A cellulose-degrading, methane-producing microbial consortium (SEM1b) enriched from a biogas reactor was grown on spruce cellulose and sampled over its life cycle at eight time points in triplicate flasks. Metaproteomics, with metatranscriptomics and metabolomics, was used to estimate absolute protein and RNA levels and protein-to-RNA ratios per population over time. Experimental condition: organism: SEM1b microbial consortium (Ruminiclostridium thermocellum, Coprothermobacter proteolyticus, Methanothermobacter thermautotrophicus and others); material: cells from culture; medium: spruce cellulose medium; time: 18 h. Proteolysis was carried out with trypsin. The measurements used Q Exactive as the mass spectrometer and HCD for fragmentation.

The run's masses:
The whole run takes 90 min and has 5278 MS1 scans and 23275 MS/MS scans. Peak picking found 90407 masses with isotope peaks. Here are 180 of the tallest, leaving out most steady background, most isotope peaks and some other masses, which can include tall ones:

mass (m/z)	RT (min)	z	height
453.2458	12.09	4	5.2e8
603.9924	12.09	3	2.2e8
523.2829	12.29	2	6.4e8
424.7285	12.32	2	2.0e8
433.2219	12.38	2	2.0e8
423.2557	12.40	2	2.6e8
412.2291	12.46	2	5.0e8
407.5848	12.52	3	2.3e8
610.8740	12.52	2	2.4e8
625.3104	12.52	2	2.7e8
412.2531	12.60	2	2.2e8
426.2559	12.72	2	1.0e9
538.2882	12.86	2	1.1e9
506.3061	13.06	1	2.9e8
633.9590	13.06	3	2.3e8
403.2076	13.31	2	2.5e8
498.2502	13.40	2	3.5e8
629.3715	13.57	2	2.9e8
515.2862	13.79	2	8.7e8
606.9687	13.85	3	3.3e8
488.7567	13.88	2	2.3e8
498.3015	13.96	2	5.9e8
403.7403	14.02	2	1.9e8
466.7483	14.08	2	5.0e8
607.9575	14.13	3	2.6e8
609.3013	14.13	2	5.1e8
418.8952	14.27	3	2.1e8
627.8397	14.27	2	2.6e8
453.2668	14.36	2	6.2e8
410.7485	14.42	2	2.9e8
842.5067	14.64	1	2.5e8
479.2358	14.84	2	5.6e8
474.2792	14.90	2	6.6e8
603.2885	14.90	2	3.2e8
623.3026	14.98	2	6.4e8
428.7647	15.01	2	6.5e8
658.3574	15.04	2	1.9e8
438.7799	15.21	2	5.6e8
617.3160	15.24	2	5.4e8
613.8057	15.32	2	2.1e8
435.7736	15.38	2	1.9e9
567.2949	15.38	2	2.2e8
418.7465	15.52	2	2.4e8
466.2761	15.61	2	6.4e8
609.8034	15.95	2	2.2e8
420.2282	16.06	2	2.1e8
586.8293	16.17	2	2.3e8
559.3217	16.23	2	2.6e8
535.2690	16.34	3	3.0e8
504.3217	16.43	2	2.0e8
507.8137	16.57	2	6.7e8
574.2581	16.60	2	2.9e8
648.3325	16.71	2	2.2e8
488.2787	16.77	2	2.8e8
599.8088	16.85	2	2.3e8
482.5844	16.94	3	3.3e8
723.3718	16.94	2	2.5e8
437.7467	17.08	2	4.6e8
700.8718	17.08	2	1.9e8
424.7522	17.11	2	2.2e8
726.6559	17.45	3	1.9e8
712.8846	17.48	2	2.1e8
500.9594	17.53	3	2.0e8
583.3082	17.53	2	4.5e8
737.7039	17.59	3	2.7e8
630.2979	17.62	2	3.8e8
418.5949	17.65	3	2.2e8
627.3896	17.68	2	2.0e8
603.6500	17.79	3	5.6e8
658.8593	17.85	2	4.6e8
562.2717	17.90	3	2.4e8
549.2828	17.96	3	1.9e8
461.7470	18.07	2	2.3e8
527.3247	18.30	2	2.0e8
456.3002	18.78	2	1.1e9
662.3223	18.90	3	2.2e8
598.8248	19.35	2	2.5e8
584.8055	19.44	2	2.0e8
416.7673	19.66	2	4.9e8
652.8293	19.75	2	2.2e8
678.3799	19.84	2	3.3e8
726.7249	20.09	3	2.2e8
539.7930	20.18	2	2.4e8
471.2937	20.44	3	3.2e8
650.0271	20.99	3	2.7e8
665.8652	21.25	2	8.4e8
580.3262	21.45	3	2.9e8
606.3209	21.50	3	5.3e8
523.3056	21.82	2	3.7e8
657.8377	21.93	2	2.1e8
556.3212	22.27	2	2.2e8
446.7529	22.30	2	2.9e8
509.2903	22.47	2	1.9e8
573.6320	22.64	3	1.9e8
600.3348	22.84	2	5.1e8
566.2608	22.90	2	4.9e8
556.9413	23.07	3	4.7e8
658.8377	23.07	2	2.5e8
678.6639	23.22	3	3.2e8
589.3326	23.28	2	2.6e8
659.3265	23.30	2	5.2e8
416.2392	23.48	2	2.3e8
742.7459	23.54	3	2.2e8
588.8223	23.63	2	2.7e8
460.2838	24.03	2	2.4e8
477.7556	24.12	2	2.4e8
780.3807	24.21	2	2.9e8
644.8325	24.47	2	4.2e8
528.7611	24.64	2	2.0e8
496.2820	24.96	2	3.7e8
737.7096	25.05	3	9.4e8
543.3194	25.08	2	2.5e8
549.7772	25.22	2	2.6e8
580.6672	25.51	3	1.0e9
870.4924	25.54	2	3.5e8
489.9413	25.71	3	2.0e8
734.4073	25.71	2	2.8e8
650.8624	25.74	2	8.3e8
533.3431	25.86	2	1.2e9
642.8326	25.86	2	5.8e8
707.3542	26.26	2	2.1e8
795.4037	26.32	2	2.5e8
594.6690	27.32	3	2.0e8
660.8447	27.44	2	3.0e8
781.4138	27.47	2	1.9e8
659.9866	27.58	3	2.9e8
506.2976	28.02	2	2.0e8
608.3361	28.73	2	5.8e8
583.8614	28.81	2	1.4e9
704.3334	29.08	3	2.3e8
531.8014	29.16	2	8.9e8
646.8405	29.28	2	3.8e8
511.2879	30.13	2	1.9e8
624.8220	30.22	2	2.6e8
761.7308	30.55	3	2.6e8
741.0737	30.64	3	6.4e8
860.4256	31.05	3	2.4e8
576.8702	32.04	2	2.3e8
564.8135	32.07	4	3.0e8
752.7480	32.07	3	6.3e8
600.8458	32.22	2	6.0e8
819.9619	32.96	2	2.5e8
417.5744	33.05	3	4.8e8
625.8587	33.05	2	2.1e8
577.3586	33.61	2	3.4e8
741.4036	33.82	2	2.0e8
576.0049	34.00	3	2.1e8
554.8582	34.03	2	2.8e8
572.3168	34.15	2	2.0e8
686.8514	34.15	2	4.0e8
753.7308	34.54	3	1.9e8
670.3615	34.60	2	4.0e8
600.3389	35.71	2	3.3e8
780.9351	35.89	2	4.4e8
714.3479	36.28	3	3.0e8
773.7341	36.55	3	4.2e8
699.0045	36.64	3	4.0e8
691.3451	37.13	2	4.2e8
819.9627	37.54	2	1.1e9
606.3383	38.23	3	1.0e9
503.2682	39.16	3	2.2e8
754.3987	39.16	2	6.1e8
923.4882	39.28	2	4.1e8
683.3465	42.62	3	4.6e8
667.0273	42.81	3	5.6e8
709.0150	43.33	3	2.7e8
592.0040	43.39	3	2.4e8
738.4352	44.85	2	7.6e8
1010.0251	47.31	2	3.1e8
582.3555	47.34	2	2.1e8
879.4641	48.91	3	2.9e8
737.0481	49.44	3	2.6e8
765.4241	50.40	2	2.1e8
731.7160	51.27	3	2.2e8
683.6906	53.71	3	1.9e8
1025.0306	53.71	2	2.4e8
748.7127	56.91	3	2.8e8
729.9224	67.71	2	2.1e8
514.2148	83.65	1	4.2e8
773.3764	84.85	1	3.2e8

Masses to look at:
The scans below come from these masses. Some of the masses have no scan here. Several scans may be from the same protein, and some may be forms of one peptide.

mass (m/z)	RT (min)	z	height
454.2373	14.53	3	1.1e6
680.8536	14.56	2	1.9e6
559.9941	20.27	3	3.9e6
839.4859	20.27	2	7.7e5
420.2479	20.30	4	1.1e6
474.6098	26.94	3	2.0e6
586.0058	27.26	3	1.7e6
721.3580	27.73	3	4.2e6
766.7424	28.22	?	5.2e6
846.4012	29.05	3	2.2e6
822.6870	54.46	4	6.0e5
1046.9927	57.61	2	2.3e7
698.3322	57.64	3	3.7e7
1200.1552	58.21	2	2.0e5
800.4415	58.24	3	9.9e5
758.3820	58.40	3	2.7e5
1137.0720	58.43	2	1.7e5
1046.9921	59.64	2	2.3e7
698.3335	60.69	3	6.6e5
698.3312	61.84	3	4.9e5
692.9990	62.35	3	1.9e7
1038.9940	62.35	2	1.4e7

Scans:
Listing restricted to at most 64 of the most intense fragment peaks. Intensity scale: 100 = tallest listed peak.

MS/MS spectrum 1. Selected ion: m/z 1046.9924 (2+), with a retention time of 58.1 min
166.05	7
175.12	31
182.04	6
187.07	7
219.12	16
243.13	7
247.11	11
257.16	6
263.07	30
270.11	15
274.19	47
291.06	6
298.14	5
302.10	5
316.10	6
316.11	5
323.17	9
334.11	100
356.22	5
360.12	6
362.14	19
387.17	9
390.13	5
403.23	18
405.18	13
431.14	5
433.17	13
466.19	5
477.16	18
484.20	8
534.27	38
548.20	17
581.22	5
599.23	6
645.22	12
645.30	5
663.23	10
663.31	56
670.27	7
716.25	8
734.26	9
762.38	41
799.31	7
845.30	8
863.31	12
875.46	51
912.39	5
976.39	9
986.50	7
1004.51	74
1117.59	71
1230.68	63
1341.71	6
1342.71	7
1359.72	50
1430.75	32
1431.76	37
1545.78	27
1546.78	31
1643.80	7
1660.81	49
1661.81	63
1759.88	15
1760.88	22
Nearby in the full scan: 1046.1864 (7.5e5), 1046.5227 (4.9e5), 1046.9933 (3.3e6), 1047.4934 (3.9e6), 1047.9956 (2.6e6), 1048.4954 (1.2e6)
Top hit: ADM[Oxidation]VDDAELIELVEMEVR
ID confidence: 0.75
Annotation:
334.11	b3
1004.51	y8
1117.59	y9
1230.68	y10
1661.81	y14 13C
663.31	y5
875.46	y7
1359.72	y11
1660.81	y14
274.19	y2
762.38	y6
534.27	y4
1431.76	y12 13C
1430.75	y12
1546.78	y13 13C
175.12	y1
263.07	int. DM[Oxidation]
1545.78	y13
1760.88	y15 13C
362.14	int. DM[Oxidation]V
403.23	y3
477.16	int. DM[Oxidation]VD
548.20	b5
219.12	int. M[Oxidation]V-CO
270.11	b3-CH4SO
1759.88	y15
433.17	b4
405.18	a4
863.31	b8
645.22	b6-H2O
247.11	int. M[Oxidation]V
663.23	b6
734.26	b7
976.39	b9
484.20	b5-CH4SO
845.30	b8-H2O
716.25	b7-H2O
243.13	int. EL
1342.71	y11-H2O 13C
670.27	b7-CH4SO
187.07	b2
799.31	b8-CH4SO
986.50	y8-H2O
599.23	b6-CH4SO
316.10	b3-H2O
257.16	y2-NH3
1341.71	y11-H2O
302.10	int. DDA
390.13	int. EME
316.11	int. DAE
431.14	int. DDAE
356.22	int. ELI
645.30	y5-H2O
912.39	b9-CH4SO

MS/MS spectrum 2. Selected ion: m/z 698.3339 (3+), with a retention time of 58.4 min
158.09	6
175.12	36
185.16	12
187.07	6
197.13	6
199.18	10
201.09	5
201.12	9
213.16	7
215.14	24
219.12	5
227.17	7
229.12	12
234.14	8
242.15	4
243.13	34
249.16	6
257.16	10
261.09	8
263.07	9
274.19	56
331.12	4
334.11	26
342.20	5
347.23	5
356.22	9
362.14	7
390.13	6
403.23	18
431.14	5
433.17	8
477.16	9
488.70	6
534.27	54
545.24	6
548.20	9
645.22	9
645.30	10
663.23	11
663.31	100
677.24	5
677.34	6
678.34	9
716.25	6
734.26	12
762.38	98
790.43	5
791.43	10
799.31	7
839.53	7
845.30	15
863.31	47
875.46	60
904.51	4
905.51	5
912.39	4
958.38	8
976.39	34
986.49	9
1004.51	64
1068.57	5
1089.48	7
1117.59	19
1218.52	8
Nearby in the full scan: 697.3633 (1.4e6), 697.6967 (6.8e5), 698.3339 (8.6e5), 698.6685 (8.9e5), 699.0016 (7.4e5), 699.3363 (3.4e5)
Top hit: ADM[Oxidation]VDDAELIELVEMEVR
ID confidence: 0.75
Annotation:
663.31	y5
762.38	y6
1004.51	y8
875.46	y7
274.19	y2
534.27	y4
863.31	b8
175.12	y1
243.13	int. EL
976.39	b9
334.11	b3
215.14	int. EL-CO
1117.59	y9
403.23	y3
845.30	b8-H2O
734.26	b7
185.16	int. LV-CO
229.12	int. VE
663.23	b6
199.18	int. LI-CO
645.30	y5-H2O
257.16	y2-NH3
986.49	y8-H2O
548.20	b5
201.12	int. VE-CO
263.07	int. DM[Oxidation]
645.22	b6-H2O
477.16	int. DM[Oxidation]VD
356.22	int. ELI
958.38	b9-H2O
1218.52	b11
261.09	int. EM
433.17	b4
213.16	int. LV
799.31	b8-CH4SO
362.14	int. DM[Oxidation]V
227.17	int. LI
1089.48	b10
716.25	b7-H2O
158.09	y1-NH3
187.07	b2
390.13	int. EME
342.20	int. ELV
431.14	int. DDAE
201.09	int. AE
912.39	b9-CH4SO

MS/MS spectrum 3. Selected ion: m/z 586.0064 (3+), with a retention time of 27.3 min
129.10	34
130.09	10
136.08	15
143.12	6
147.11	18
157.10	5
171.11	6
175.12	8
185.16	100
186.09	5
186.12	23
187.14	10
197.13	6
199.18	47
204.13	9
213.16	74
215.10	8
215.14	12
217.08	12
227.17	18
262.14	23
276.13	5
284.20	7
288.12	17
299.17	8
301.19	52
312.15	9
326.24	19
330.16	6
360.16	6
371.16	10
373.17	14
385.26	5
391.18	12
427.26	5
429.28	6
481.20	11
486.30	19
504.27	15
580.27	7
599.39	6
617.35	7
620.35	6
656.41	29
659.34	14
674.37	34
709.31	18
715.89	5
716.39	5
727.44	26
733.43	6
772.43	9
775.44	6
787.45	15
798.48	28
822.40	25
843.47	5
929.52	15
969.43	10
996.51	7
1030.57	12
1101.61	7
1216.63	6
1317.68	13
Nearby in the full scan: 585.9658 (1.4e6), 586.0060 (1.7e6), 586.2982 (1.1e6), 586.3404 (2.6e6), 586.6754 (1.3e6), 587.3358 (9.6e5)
Top hit: LVLITDATMAAGLGKPGK
ID confidence: 0.99
Annotation:
185.16	a2
213.16	b2
301.19	y3
199.18	int. LI-CO
129.10	y1-H2O
656.41	y7
798.48	y9
727.44	y8
186.12	y2-H2O
326.24	b3
486.30	y5
227.17	int. LI
147.11	y1
288.12	int. TDA
929.52	y10
659.34	y14^2
1317.68	y14
215.14	int. IT
1030.57	y11
217.08	int. TD
187.14	int. IT-CO
130.09	y1-NH3
312.15	int. ITD-H2O
772.43	y16^2
204.13	y2
299.17	int. AGLG
1101.61	y12
429.28	y4
1216.63	y13
143.12	int. GL-CO
197.13	int. IT-H2O
330.16	int. ITD
171.11	int. GL
599.39	y6
716.39	y15^2 13C
715.89	y15^2
Probably co-isolated: VDEHVELM[Oxidation]IGLIEDK/3 at m/z 585.97, with b2 215.10, y2 262.14, y3 391.18, b4 481.20, y4 504.27, b5 580.27, y5 617.35, y6 674.37, b6 709.31, y7 787.45, b7 822.40, b8 969.43

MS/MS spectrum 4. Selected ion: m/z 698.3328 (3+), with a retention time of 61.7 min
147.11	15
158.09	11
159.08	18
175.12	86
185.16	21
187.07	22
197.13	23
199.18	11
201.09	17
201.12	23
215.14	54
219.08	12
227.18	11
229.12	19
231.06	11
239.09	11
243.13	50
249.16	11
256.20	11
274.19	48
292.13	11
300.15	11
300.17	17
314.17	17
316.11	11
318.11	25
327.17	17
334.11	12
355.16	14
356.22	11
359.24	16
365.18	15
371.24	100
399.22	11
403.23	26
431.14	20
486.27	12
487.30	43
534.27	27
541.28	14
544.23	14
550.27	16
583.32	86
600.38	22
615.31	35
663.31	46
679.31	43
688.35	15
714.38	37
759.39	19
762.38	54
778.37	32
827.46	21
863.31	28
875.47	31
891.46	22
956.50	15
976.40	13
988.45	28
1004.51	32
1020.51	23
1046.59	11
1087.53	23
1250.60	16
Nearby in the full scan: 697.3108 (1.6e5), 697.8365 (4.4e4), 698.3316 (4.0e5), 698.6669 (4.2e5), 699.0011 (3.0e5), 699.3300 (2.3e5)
Top hit: ADM[Oxidation]VDDAELIELVEMEVR
ID confidence: 0.75
Annotation:
175.12	y1
762.38	y6
274.19	y2
663.31	y5
1004.51	y8
875.47	y7
863.31	b8
534.27	y4
403.23	y3
187.07	b2
431.14	int. DDAE
159.08	a2
314.17	int. AEL
976.40	b9
334.11	b3
316.11	int. DAE
158.09	y1-NH3
356.22	int. ELI

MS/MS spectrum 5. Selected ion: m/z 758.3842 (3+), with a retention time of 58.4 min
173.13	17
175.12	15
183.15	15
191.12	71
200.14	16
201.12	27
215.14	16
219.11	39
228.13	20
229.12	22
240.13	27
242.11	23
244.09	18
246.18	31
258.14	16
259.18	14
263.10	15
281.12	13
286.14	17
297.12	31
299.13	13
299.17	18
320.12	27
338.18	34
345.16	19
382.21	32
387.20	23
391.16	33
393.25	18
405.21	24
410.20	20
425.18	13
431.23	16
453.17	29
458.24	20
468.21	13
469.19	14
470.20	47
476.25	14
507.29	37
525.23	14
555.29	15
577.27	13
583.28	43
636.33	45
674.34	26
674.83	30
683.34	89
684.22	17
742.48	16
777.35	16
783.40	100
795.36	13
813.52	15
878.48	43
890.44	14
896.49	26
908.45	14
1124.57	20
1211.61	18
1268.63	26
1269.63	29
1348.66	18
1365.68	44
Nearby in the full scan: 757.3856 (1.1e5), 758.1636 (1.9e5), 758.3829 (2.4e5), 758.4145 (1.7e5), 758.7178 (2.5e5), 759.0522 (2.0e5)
Top hit: AFGSLFDGIPGSGGNLFENFVK
ID confidence: 0.90
Annotation:
783.40	y6
683.34	y13^2
191.12	a2
470.20	int. PGSGGN
636.33	y5
1365.68	y13
878.48	y7-H2O
219.11	b2
507.29	y4
391.16	int. FEN
246.18	y2
674.83	y13-NH3^2
1269.63	y12 13C
320.12	int. FDG
201.12	int. SL
240.13	int. GSL-H2O
896.49	y7
674.34	y13-H2O^2
1268.63	y12
405.21	int. FGSL
242.11	int. PGS
228.13	int. NL
458.24	b5-H2O
1124.57	y10
345.16	b4-H2O
1211.61	y11
1348.66	y13-NH3
393.25	y3
244.09	int. EN
286.14	int. DGI
173.13	int. SL-CO
777.35	b8-H2O
258.14	int. GSL
200.14	int. NL-CO
263.10	int. FD
476.25	b5
908.45	b9
890.44	b9-H2O
299.13	int. PGSG
795.36	b8

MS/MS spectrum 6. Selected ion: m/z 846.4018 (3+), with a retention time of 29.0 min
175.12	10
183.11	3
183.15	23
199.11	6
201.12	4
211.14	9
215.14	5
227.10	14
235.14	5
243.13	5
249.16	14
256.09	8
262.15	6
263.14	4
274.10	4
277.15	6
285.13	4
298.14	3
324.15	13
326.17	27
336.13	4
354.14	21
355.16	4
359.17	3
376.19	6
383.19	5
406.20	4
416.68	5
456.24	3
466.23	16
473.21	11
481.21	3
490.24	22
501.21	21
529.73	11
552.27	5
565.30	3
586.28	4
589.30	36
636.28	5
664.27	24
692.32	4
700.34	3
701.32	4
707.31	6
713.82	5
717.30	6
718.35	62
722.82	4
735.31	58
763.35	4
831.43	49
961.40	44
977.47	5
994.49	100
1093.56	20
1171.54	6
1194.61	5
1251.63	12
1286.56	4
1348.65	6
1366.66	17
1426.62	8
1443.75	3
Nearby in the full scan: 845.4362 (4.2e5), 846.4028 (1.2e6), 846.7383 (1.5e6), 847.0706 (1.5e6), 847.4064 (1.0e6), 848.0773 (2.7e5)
Top hit: TDHFYAPEPIDGTVYIEVNNSR
ID confidence: 0.99
Annotation:
994.49	y8
718.35	y6
735.31	b6
831.43	y7
961.40	b8
589.30	y5
326.17	int. PID
664.27	b5
183.15	int. PI-CO
490.24	y4
501.21	b4
354.14	b3
1093.56	y9
1366.66	y12
227.10	int. PE
249.16	int. YI-CO
324.15	int. PEP
1251.63	y11
529.73	b9^2
473.21	y4-NH3
175.12	y1
211.14	int. PI
1426.62	b13-H2O
256.09	int. DGT-H2O
707.31	a6
277.15	int. YI
199.11	int. PE-CO
262.15	y2
1171.54	b10
376.19	y3
717.30	b6-H2O
1348.65	y12-H2O
383.19	int. PIDG
416.68	b7^2
713.82	b13-H2O^2
977.47	y8-NH3
552.27	int. PEPID
243.13	int. IE
636.28	a5
235.14	int. VY-CO
1194.61	y10
215.14	int. IE-CO
201.12	int. TV
263.14	int. VY
1286.56	b11
285.13	int. HF
763.35	b14-H2O^2
586.28	b10^2
336.13	b3-H2O
406.20	int. YIE
701.32	y6-NH3
274.10	int. DGT
722.82	b13^2
700.34	y6-H2O
298.14	int. APE
183.11	int. TV-H2O
481.21	b8^2
456.24	int. IEVN
359.17	y3-NH3

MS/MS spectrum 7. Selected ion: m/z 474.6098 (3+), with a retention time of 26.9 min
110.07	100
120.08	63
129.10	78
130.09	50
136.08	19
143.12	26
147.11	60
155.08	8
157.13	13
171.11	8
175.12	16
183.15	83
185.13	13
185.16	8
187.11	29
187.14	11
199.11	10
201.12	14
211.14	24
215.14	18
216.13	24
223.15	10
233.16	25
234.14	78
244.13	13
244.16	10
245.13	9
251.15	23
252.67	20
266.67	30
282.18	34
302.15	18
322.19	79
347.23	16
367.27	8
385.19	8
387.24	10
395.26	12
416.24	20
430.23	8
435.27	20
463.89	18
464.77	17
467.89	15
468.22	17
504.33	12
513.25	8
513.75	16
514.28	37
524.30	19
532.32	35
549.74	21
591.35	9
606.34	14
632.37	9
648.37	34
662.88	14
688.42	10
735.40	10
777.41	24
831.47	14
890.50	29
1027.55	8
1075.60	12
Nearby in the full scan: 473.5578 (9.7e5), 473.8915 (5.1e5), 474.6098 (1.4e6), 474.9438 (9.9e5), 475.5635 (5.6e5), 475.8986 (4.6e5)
Top hit: PLALHLEGPFISK
ID confidence: 0.99
Annotation:
110.07	imm(H)
183.15	a2
322.19	int. ALH
129.10	y1-H2O
234.14	y2
120.08	imm(F)
147.11	y1
130.09	y1-NH3
514.28	y9^2
532.32	b5
648.37	y6
282.18	b3
266.67	b5^2
890.50	y8
216.13	y2-H2O
777.41	y7
211.14	b2
251.15	int. LH
416.24	b8^2
435.27	int. LALH
302.15	int. GPF
464.77	b9^2
347.23	y3
606.34	y11^2
831.47	b8
201.12	int. IS
662.88	y12^2
157.13	int. LA-CO
185.13	int. LA
395.26	b4
1075.60	b10
504.33	a5
223.15	int. LH-CO
591.35	y5
245.13	int. PF
1027.55	y9
155.08	int. GP
367.27	a4

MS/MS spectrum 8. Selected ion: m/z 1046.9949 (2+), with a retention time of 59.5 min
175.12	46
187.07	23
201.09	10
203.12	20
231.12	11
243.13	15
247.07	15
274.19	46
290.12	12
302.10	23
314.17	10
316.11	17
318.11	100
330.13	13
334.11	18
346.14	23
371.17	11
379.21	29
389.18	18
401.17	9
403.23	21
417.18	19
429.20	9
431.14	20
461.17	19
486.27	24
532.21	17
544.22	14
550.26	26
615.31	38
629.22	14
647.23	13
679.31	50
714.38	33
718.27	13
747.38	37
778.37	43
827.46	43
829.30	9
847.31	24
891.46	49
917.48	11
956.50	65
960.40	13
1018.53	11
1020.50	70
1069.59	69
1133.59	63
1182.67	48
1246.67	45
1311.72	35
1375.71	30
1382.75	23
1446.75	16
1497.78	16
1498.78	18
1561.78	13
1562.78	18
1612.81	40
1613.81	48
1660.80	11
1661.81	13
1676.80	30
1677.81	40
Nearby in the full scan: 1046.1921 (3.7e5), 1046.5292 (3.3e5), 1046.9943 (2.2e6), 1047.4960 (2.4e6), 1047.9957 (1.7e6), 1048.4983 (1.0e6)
Top hit: ADMVDDAELIELVEM[Oxidation]EVR
ID confidence: 0.75
Annotation:
318.11	b3
1020.50	y8
1069.59	y9-CH4SO
956.50	y8-CH4SO
1133.59	y9
679.31	y5
891.46	y7
1613.81	y14-CH4SO 13C
1182.67	y10-CH4SO
274.19	y2
175.12	y1
1246.67	y10
778.37	y6
827.46	y7-CH4SO
1677.81	y14 13C
1612.81	y14-CH4SO
615.31	y5-CH4SO
1311.72	y11-CH4SO
714.38	y6-CH4SO
1676.80	y14
1375.71	y11
550.26	y4
847.31	b8
486.27	y4-CH4SO
187.07	b2
302.10	int. DDA
1382.75	y12-CH4SO
346.14	int. DMV
403.23	y3
203.12	int. MV-CO
431.14	int. DDAE
417.18	b4
461.17	int. DMVD
389.18	a4
1498.78	y13-CH4SO 13C
1562.78	y13 13C
316.11	int. DAE
532.21	b5
1446.75	y12
1497.78	y13-CH4SO
247.07	int. DM
243.13	int. EL
629.22	b6-H2O
330.13	int. VDD
647.23	b6
1561.78	y13
718.27	b7
960.40	b9
290.12	a3
231.12	int. MV
201.09	int. AE
314.17	int. AEL
429.20	int. DAEL
401.17	int. VDDA
829.30	b8-H2O

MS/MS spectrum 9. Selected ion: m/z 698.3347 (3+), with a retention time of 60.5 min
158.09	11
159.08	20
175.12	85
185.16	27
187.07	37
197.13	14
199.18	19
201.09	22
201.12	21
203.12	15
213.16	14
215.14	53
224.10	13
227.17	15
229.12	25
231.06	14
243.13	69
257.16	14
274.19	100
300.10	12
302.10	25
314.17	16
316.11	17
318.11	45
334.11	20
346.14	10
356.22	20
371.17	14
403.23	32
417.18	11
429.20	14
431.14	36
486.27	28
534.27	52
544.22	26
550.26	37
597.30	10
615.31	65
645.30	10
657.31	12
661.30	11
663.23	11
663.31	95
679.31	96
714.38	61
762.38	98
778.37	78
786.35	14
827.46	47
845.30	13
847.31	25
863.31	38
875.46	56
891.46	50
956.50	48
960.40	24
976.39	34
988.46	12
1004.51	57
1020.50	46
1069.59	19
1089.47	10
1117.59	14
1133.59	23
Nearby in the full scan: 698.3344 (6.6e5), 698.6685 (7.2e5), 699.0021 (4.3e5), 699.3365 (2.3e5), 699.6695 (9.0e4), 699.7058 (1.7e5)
Top hit: ADM[Oxidation]VDDAELIELVEMEVR
ID confidence: 0.70
Runners-up: ADMVDDAELIELVEM[Oxidation]EVR (0.05)
The doubt is over which residue is modified.
Annotation under the best match:
274.19	y2
762.38	y6
663.31	y5
175.12	y1
1004.51	y8
875.46	y7
534.27	y4
863.31	b8
187.07	b2
431.14	int. DDAE
976.39	b9
403.23	y3
302.10	int. DDA
159.08	a2
334.11	b3
356.22	int. ELI
316.11	int. DAE
314.17	int. AEL
257.16	y2-NH3
429.20	int. DAEL
1117.59	y9
845.30	b8-H2O
663.23	b6
158.09	y1-NH3
1089.47	b10
645.30	y5-H2O

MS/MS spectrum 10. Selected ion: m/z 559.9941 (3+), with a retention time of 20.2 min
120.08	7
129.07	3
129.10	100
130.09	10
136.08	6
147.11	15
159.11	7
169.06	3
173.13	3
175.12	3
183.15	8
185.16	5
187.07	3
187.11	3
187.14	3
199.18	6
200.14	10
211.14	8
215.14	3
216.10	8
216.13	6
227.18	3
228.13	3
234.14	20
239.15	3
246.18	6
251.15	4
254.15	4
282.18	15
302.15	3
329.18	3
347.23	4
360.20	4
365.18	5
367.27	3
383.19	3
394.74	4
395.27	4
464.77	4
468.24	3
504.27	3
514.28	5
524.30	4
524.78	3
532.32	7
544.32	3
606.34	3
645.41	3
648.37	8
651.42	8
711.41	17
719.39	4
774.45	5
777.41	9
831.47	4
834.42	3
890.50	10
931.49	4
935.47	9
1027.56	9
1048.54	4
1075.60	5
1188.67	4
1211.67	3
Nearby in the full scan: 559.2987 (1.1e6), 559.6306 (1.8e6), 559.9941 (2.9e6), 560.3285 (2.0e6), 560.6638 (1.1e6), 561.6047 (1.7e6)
Compared with scan 7, the neutral mass is about 256.15 Da heavier. Shared peaks include that scan's y2, y3, y6, y7, y8, y9, y9^2 and y11^2. Moved by the same mass, divided by the ion's charge: scan 7's b4 to 651.42 (b7 here), b5^2 to 394.74 (b8^2 here), b8^2 to 544.32 (b11^2 here).
Top hit: GAKPLALHLEGPFISK
ID confidence: 0.99
Annotation:
129.10	y1-H2O
234.14	y2
711.41	y13^2
147.11	y1
282.18	int. PLA
890.50	y8
130.09	y1-NH3
777.41	y7
1027.56	y9
648.37	y6
651.42	b7
120.08	b3-H2O^2
532.32	int. PLALH
216.13	y2-H2O
514.28	y9^2
395.27	int. PLAL
394.74	b8^2
347.23	y3
544.32	b11^2
645.41	int. PLALHL
1211.67	y11
129.07	b2
302.15	int. GPF
606.34	y11^2
239.15	b3-H2O
Probably co-isolated: EGLTNLLTDSKEEVK/3 at m/z 559.30, with b2 187.07, y2 246.18, y4 504.27, y6 719.39, y7 834.42, y8 935.47, y9 1048.54

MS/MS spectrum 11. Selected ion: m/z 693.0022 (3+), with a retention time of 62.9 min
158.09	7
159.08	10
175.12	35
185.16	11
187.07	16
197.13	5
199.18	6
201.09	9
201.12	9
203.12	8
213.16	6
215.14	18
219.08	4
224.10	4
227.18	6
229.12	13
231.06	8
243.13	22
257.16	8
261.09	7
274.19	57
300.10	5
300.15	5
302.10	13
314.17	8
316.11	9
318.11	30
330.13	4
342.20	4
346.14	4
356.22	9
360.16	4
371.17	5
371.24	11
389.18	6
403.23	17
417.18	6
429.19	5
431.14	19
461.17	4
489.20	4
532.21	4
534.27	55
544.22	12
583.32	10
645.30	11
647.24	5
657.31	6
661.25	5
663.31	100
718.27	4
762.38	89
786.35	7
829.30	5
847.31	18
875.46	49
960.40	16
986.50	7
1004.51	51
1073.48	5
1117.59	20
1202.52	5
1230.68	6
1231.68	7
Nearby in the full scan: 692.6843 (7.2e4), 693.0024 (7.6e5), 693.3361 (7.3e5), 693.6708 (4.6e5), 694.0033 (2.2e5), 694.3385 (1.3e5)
Top hit: ADMVDDAELIELVEMEVR
ID confidence: 0.75
Annotation:
663.31	y5
762.38	y6
274.19	y2
534.27	y4
1004.51	y8
875.46	y7
175.12	y1
318.11	b3
243.13	int. EL
1117.59	y9
431.14	int. DDAE
215.14	int. EL-CO
847.31	b8
403.23	y3
187.07	b2
960.40	b9
302.10	int. DDA
229.12	int. VE
185.16	int. LV-CO
645.30	y5-H2O
159.08	a2
356.22	int. ELI
201.09	int. AE
201.12	int. VE-CO
316.11	int. DAE
257.16	y2-NH3
314.17	int. AEL
231.06	int. DD
986.50	y8-H2O
1231.68	y10 13C
261.09	int. EM
158.09	y1-NH3
213.16	int. LV
389.18	a4
1230.68	y10
227.18	int. LI
199.18	int. LI-CO
417.18	b4
429.19	int. DAEL
1202.52	b11
1073.48	b10
829.30	b8-H2O
647.24	b6
300.10	b3-H2O
461.17	int. DMVD
718.27	b7
346.14	int. DMV
330.13	int. VDD
360.16	int. VEM
342.20	int. ELV
532.21	b5
489.20	int. VEME

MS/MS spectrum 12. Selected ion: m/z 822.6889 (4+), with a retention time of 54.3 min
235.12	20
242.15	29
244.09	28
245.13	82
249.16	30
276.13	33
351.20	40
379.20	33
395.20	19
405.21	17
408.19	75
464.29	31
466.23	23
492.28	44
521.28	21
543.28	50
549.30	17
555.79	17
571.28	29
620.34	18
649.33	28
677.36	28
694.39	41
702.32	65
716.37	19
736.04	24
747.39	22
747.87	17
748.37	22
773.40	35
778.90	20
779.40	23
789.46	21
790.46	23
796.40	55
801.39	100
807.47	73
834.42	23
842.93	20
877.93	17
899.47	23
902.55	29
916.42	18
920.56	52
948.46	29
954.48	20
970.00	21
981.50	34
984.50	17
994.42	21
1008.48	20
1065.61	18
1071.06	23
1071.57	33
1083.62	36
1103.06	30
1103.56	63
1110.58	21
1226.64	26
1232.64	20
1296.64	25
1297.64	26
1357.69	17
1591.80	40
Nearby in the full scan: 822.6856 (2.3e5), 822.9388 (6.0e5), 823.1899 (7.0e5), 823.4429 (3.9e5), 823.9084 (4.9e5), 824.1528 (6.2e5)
Top hit: QPGLIGAGLLYPFYLQFIADGVHTHIATM[Oxidation]K
ID confidence: 0.90
Annotation:
408.19	int. YPF
807.47	b9
1103.56	y19^2 13C
796.40	int. PFYLQF
920.56	b10
492.28	b5-NH3
694.39	b8
1083.62	b11
379.20	b4-NH3
1071.57	y19-CH4SO^2 13C
1103.06	y19^2
242.15	int. IGA
902.55	b10-H2O
244.09	int. ADG
649.33	int. PFYLQ
677.36	b8-NH3
1297.64	y12 13C
1296.64	y12
779.40	y14^2 13C
466.23	y4
1071.06	y19-CH4SO^2
899.47	y16^2
834.42	y15-NH3^2
789.46	b9-H2O
1110.58	y10
521.28	int. LYPF
954.48	y8
842.93	y15^2
1232.64	y12-CH4SO
778.90	y14^2
395.20	y3
716.37	y6
1065.61	b11-H2O
620.34	b7-NH3
549.30	b6-NH3
405.21	int. YLQ
555.79	y10^2

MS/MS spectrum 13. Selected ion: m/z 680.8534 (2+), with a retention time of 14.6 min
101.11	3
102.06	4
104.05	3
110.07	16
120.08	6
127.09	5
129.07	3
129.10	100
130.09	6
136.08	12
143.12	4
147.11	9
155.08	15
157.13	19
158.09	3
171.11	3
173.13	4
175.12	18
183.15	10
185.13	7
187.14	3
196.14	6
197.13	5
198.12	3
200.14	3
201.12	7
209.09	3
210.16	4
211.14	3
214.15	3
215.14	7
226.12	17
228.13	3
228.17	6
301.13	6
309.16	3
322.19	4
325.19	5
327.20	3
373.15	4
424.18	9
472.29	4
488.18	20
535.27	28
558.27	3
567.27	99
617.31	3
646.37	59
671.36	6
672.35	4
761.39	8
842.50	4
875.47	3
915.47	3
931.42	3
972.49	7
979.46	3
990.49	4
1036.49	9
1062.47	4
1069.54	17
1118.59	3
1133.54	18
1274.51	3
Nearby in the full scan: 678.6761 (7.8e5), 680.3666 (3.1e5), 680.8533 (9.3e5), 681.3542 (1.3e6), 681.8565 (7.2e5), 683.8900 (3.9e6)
Top hit: KVPGAM[Oxidation]DPNLFR
ID confidence: 0.99
Annotation:
567.27	y10^2
646.37	y5
535.27	y10-CH4SO^2
488.18	int. PGAM[Oxidation]D
175.12	y1
1133.54	y10
1069.54	y10-CH4SO
226.12	int. PGA
1036.49	y9
761.39	y6
972.49	y9-CH4SO
228.17	b2
120.08	imm(F)
325.19	int. PNL
373.15	int. PGAM[Oxidation]
210.16	b2-H2O
322.19	y2
979.46	y8
915.47	y8-CH4SO
104.05	imm(M)
158.09	y1-NH3
558.27	y10-H2O^2
101.11	a1
211.14	b2-NH3

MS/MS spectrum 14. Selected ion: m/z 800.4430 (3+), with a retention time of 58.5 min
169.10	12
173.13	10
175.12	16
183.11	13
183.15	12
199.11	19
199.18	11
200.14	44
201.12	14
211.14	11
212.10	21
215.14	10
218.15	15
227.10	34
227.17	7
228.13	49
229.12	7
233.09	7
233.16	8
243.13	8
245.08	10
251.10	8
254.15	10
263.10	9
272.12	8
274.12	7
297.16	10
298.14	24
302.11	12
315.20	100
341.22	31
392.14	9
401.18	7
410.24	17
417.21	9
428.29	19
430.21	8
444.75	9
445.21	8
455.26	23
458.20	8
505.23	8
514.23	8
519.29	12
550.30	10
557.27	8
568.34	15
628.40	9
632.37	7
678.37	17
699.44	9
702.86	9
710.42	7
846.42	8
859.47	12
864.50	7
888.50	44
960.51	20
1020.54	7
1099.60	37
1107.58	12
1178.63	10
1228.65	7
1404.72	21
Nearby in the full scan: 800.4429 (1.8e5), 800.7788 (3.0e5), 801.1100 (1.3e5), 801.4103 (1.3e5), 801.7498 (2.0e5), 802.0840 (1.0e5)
Top hit: NLINIGGLSLPEAFTC[Carbamidomethyl]ASLLPAK
ID confidence: 0.90
Annotation:
315.20	y3
228.13	b2
200.14	a2
227.10	int. PE
341.22	b3
298.14	int. PEA
455.26	b4
1404.72	y13
960.51	y9
428.29	y4
199.11	int. PE-CO
568.34	b5
218.15	y2
201.12	y2-NH3
183.15	int. LP-CO
859.47	y8
169.10	int. PA
1107.58	y10
211.14	int. LP
199.18	int. LI-CO
1178.63	y11
702.86	y13^2
628.40	y6
699.44	y7
445.21	int. PEAF
864.50	b9-H2O
227.17	int. LI

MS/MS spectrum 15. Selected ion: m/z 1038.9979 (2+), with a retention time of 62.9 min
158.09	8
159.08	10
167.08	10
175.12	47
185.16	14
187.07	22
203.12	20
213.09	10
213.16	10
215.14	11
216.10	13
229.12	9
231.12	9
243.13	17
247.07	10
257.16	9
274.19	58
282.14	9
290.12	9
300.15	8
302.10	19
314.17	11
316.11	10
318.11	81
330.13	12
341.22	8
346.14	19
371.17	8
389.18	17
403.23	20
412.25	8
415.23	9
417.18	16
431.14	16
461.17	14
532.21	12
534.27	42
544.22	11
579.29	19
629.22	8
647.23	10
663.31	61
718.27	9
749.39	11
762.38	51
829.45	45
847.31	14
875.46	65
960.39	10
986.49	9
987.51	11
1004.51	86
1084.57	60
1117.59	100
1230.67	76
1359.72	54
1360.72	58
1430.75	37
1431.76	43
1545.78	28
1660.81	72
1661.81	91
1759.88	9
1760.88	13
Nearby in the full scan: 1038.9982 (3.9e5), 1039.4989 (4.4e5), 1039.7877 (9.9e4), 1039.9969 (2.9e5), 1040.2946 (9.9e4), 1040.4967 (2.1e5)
Top hit: ADMVDDAELIELVEMEVR
ID confidence: 0.75
Annotation:
1117.59	y9
1661.81	y14 13C
1004.51	y8
318.11	b3
1230.67	y10
1660.81	y14
875.46	y7
663.31	y5
274.19	y2
1360.72	y11 13C
1359.72	y11
762.38	y6
175.12	y1
1431.76	y12 13C
534.27	y4
1430.75	y12
1545.78	y13
187.07	b2
403.23	y3
203.12	int. MV-CO
302.10	int. DDA
346.14	int. DMV
389.18	a4
243.13	int. EL
431.14	int. DDAE
417.18	b4
185.16	int. LV-CO
461.17	int. DMVD
847.31	b8
1760.88	y15 13C
330.13	int. VDD
532.21	b5
215.14	int. EL-CO
314.17	int. AEL
316.11	int. DAE
247.07	int. DM
960.39	b9
647.23	b6
159.08	a2
213.16	int. LV
290.12	a3
231.12	int. MV
718.27	b7
257.16	y2-NH3
1759.88	y15
986.49	y8-H2O
229.12	int. VE
629.22	b6-H2O
158.09	y1-NH3

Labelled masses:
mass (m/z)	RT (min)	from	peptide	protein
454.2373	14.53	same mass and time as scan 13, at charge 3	KVPGAM[Oxidation]DPNLFR	nagA2
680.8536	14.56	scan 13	KVPGAM[Oxidation]DPNLFR	nagA2
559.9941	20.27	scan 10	GAKPLALHLEGPFISK	nagA2
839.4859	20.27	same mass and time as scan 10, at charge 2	GAKPLALHLEGPFISK	nagA2
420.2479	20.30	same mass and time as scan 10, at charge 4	GAKPLALHLEGPFISK	nagA2
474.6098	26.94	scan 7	PLALHLEGPFISK	nagA2
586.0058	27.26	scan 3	LVLITDATMAAGLGKPGK	nagA2
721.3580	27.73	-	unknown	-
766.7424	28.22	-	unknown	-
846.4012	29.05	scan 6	TDHFYAPEPIDGTVYIEVNNSR	nagA2
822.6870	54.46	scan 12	QPGLIGAGLLYPFYLQFIADGVHTHIATM[Oxidation]K	nagA2
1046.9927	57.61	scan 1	ADM[Oxidation]VDDAELIELVEMEVR (uncertain)	-
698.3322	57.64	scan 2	ADM[Oxidation]VDDAELIELVEMEVR (uncertain)	-
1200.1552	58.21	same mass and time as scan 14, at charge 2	NLINIGGLSLPEAFTC[Carbamidomethyl]ASLLPAK	nagA2
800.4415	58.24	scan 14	NLINIGGLSLPEAFTC[Carbamidomethyl]ASLLPAK	nagA2
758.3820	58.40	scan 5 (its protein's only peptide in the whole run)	AFGSLFDGIPGSGGNLFENFVK	Radical SAM domain protein (A3DJZ3) (rests on one peptide)
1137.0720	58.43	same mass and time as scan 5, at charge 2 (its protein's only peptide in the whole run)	AFGSLFDGIPGSGGNLFENFVK	Radical SAM domain protein (A3DJZ3) (rests on one peptide)
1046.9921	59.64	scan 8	ADMVDDAELIELVEM[Oxidation]EVR (uncertain)	-
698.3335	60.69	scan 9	ADM[Oxidation]VDDAELIELVEMEVR (uncertain)	-
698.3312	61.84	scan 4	ADM[Oxidation]VDDAELIELVEMEVR (uncertain)	-
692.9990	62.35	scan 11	ADMVDDAELIELVEMEVR (uncertain)	-
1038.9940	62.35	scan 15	ADMVDDAELIELVEMEVR (uncertain)	-

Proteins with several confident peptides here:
- Scans 3, 6, 7, 10, 12, 13 and 14: 7 peptides of N-acetylglucosamine-6-phosphate deacetylase (nagA2, B5Y679, Coprothermobacter proteolyticus). These scans cover residues 14-35, 125-152, 231-260, 270-287 and 322-344 of its 387 residues.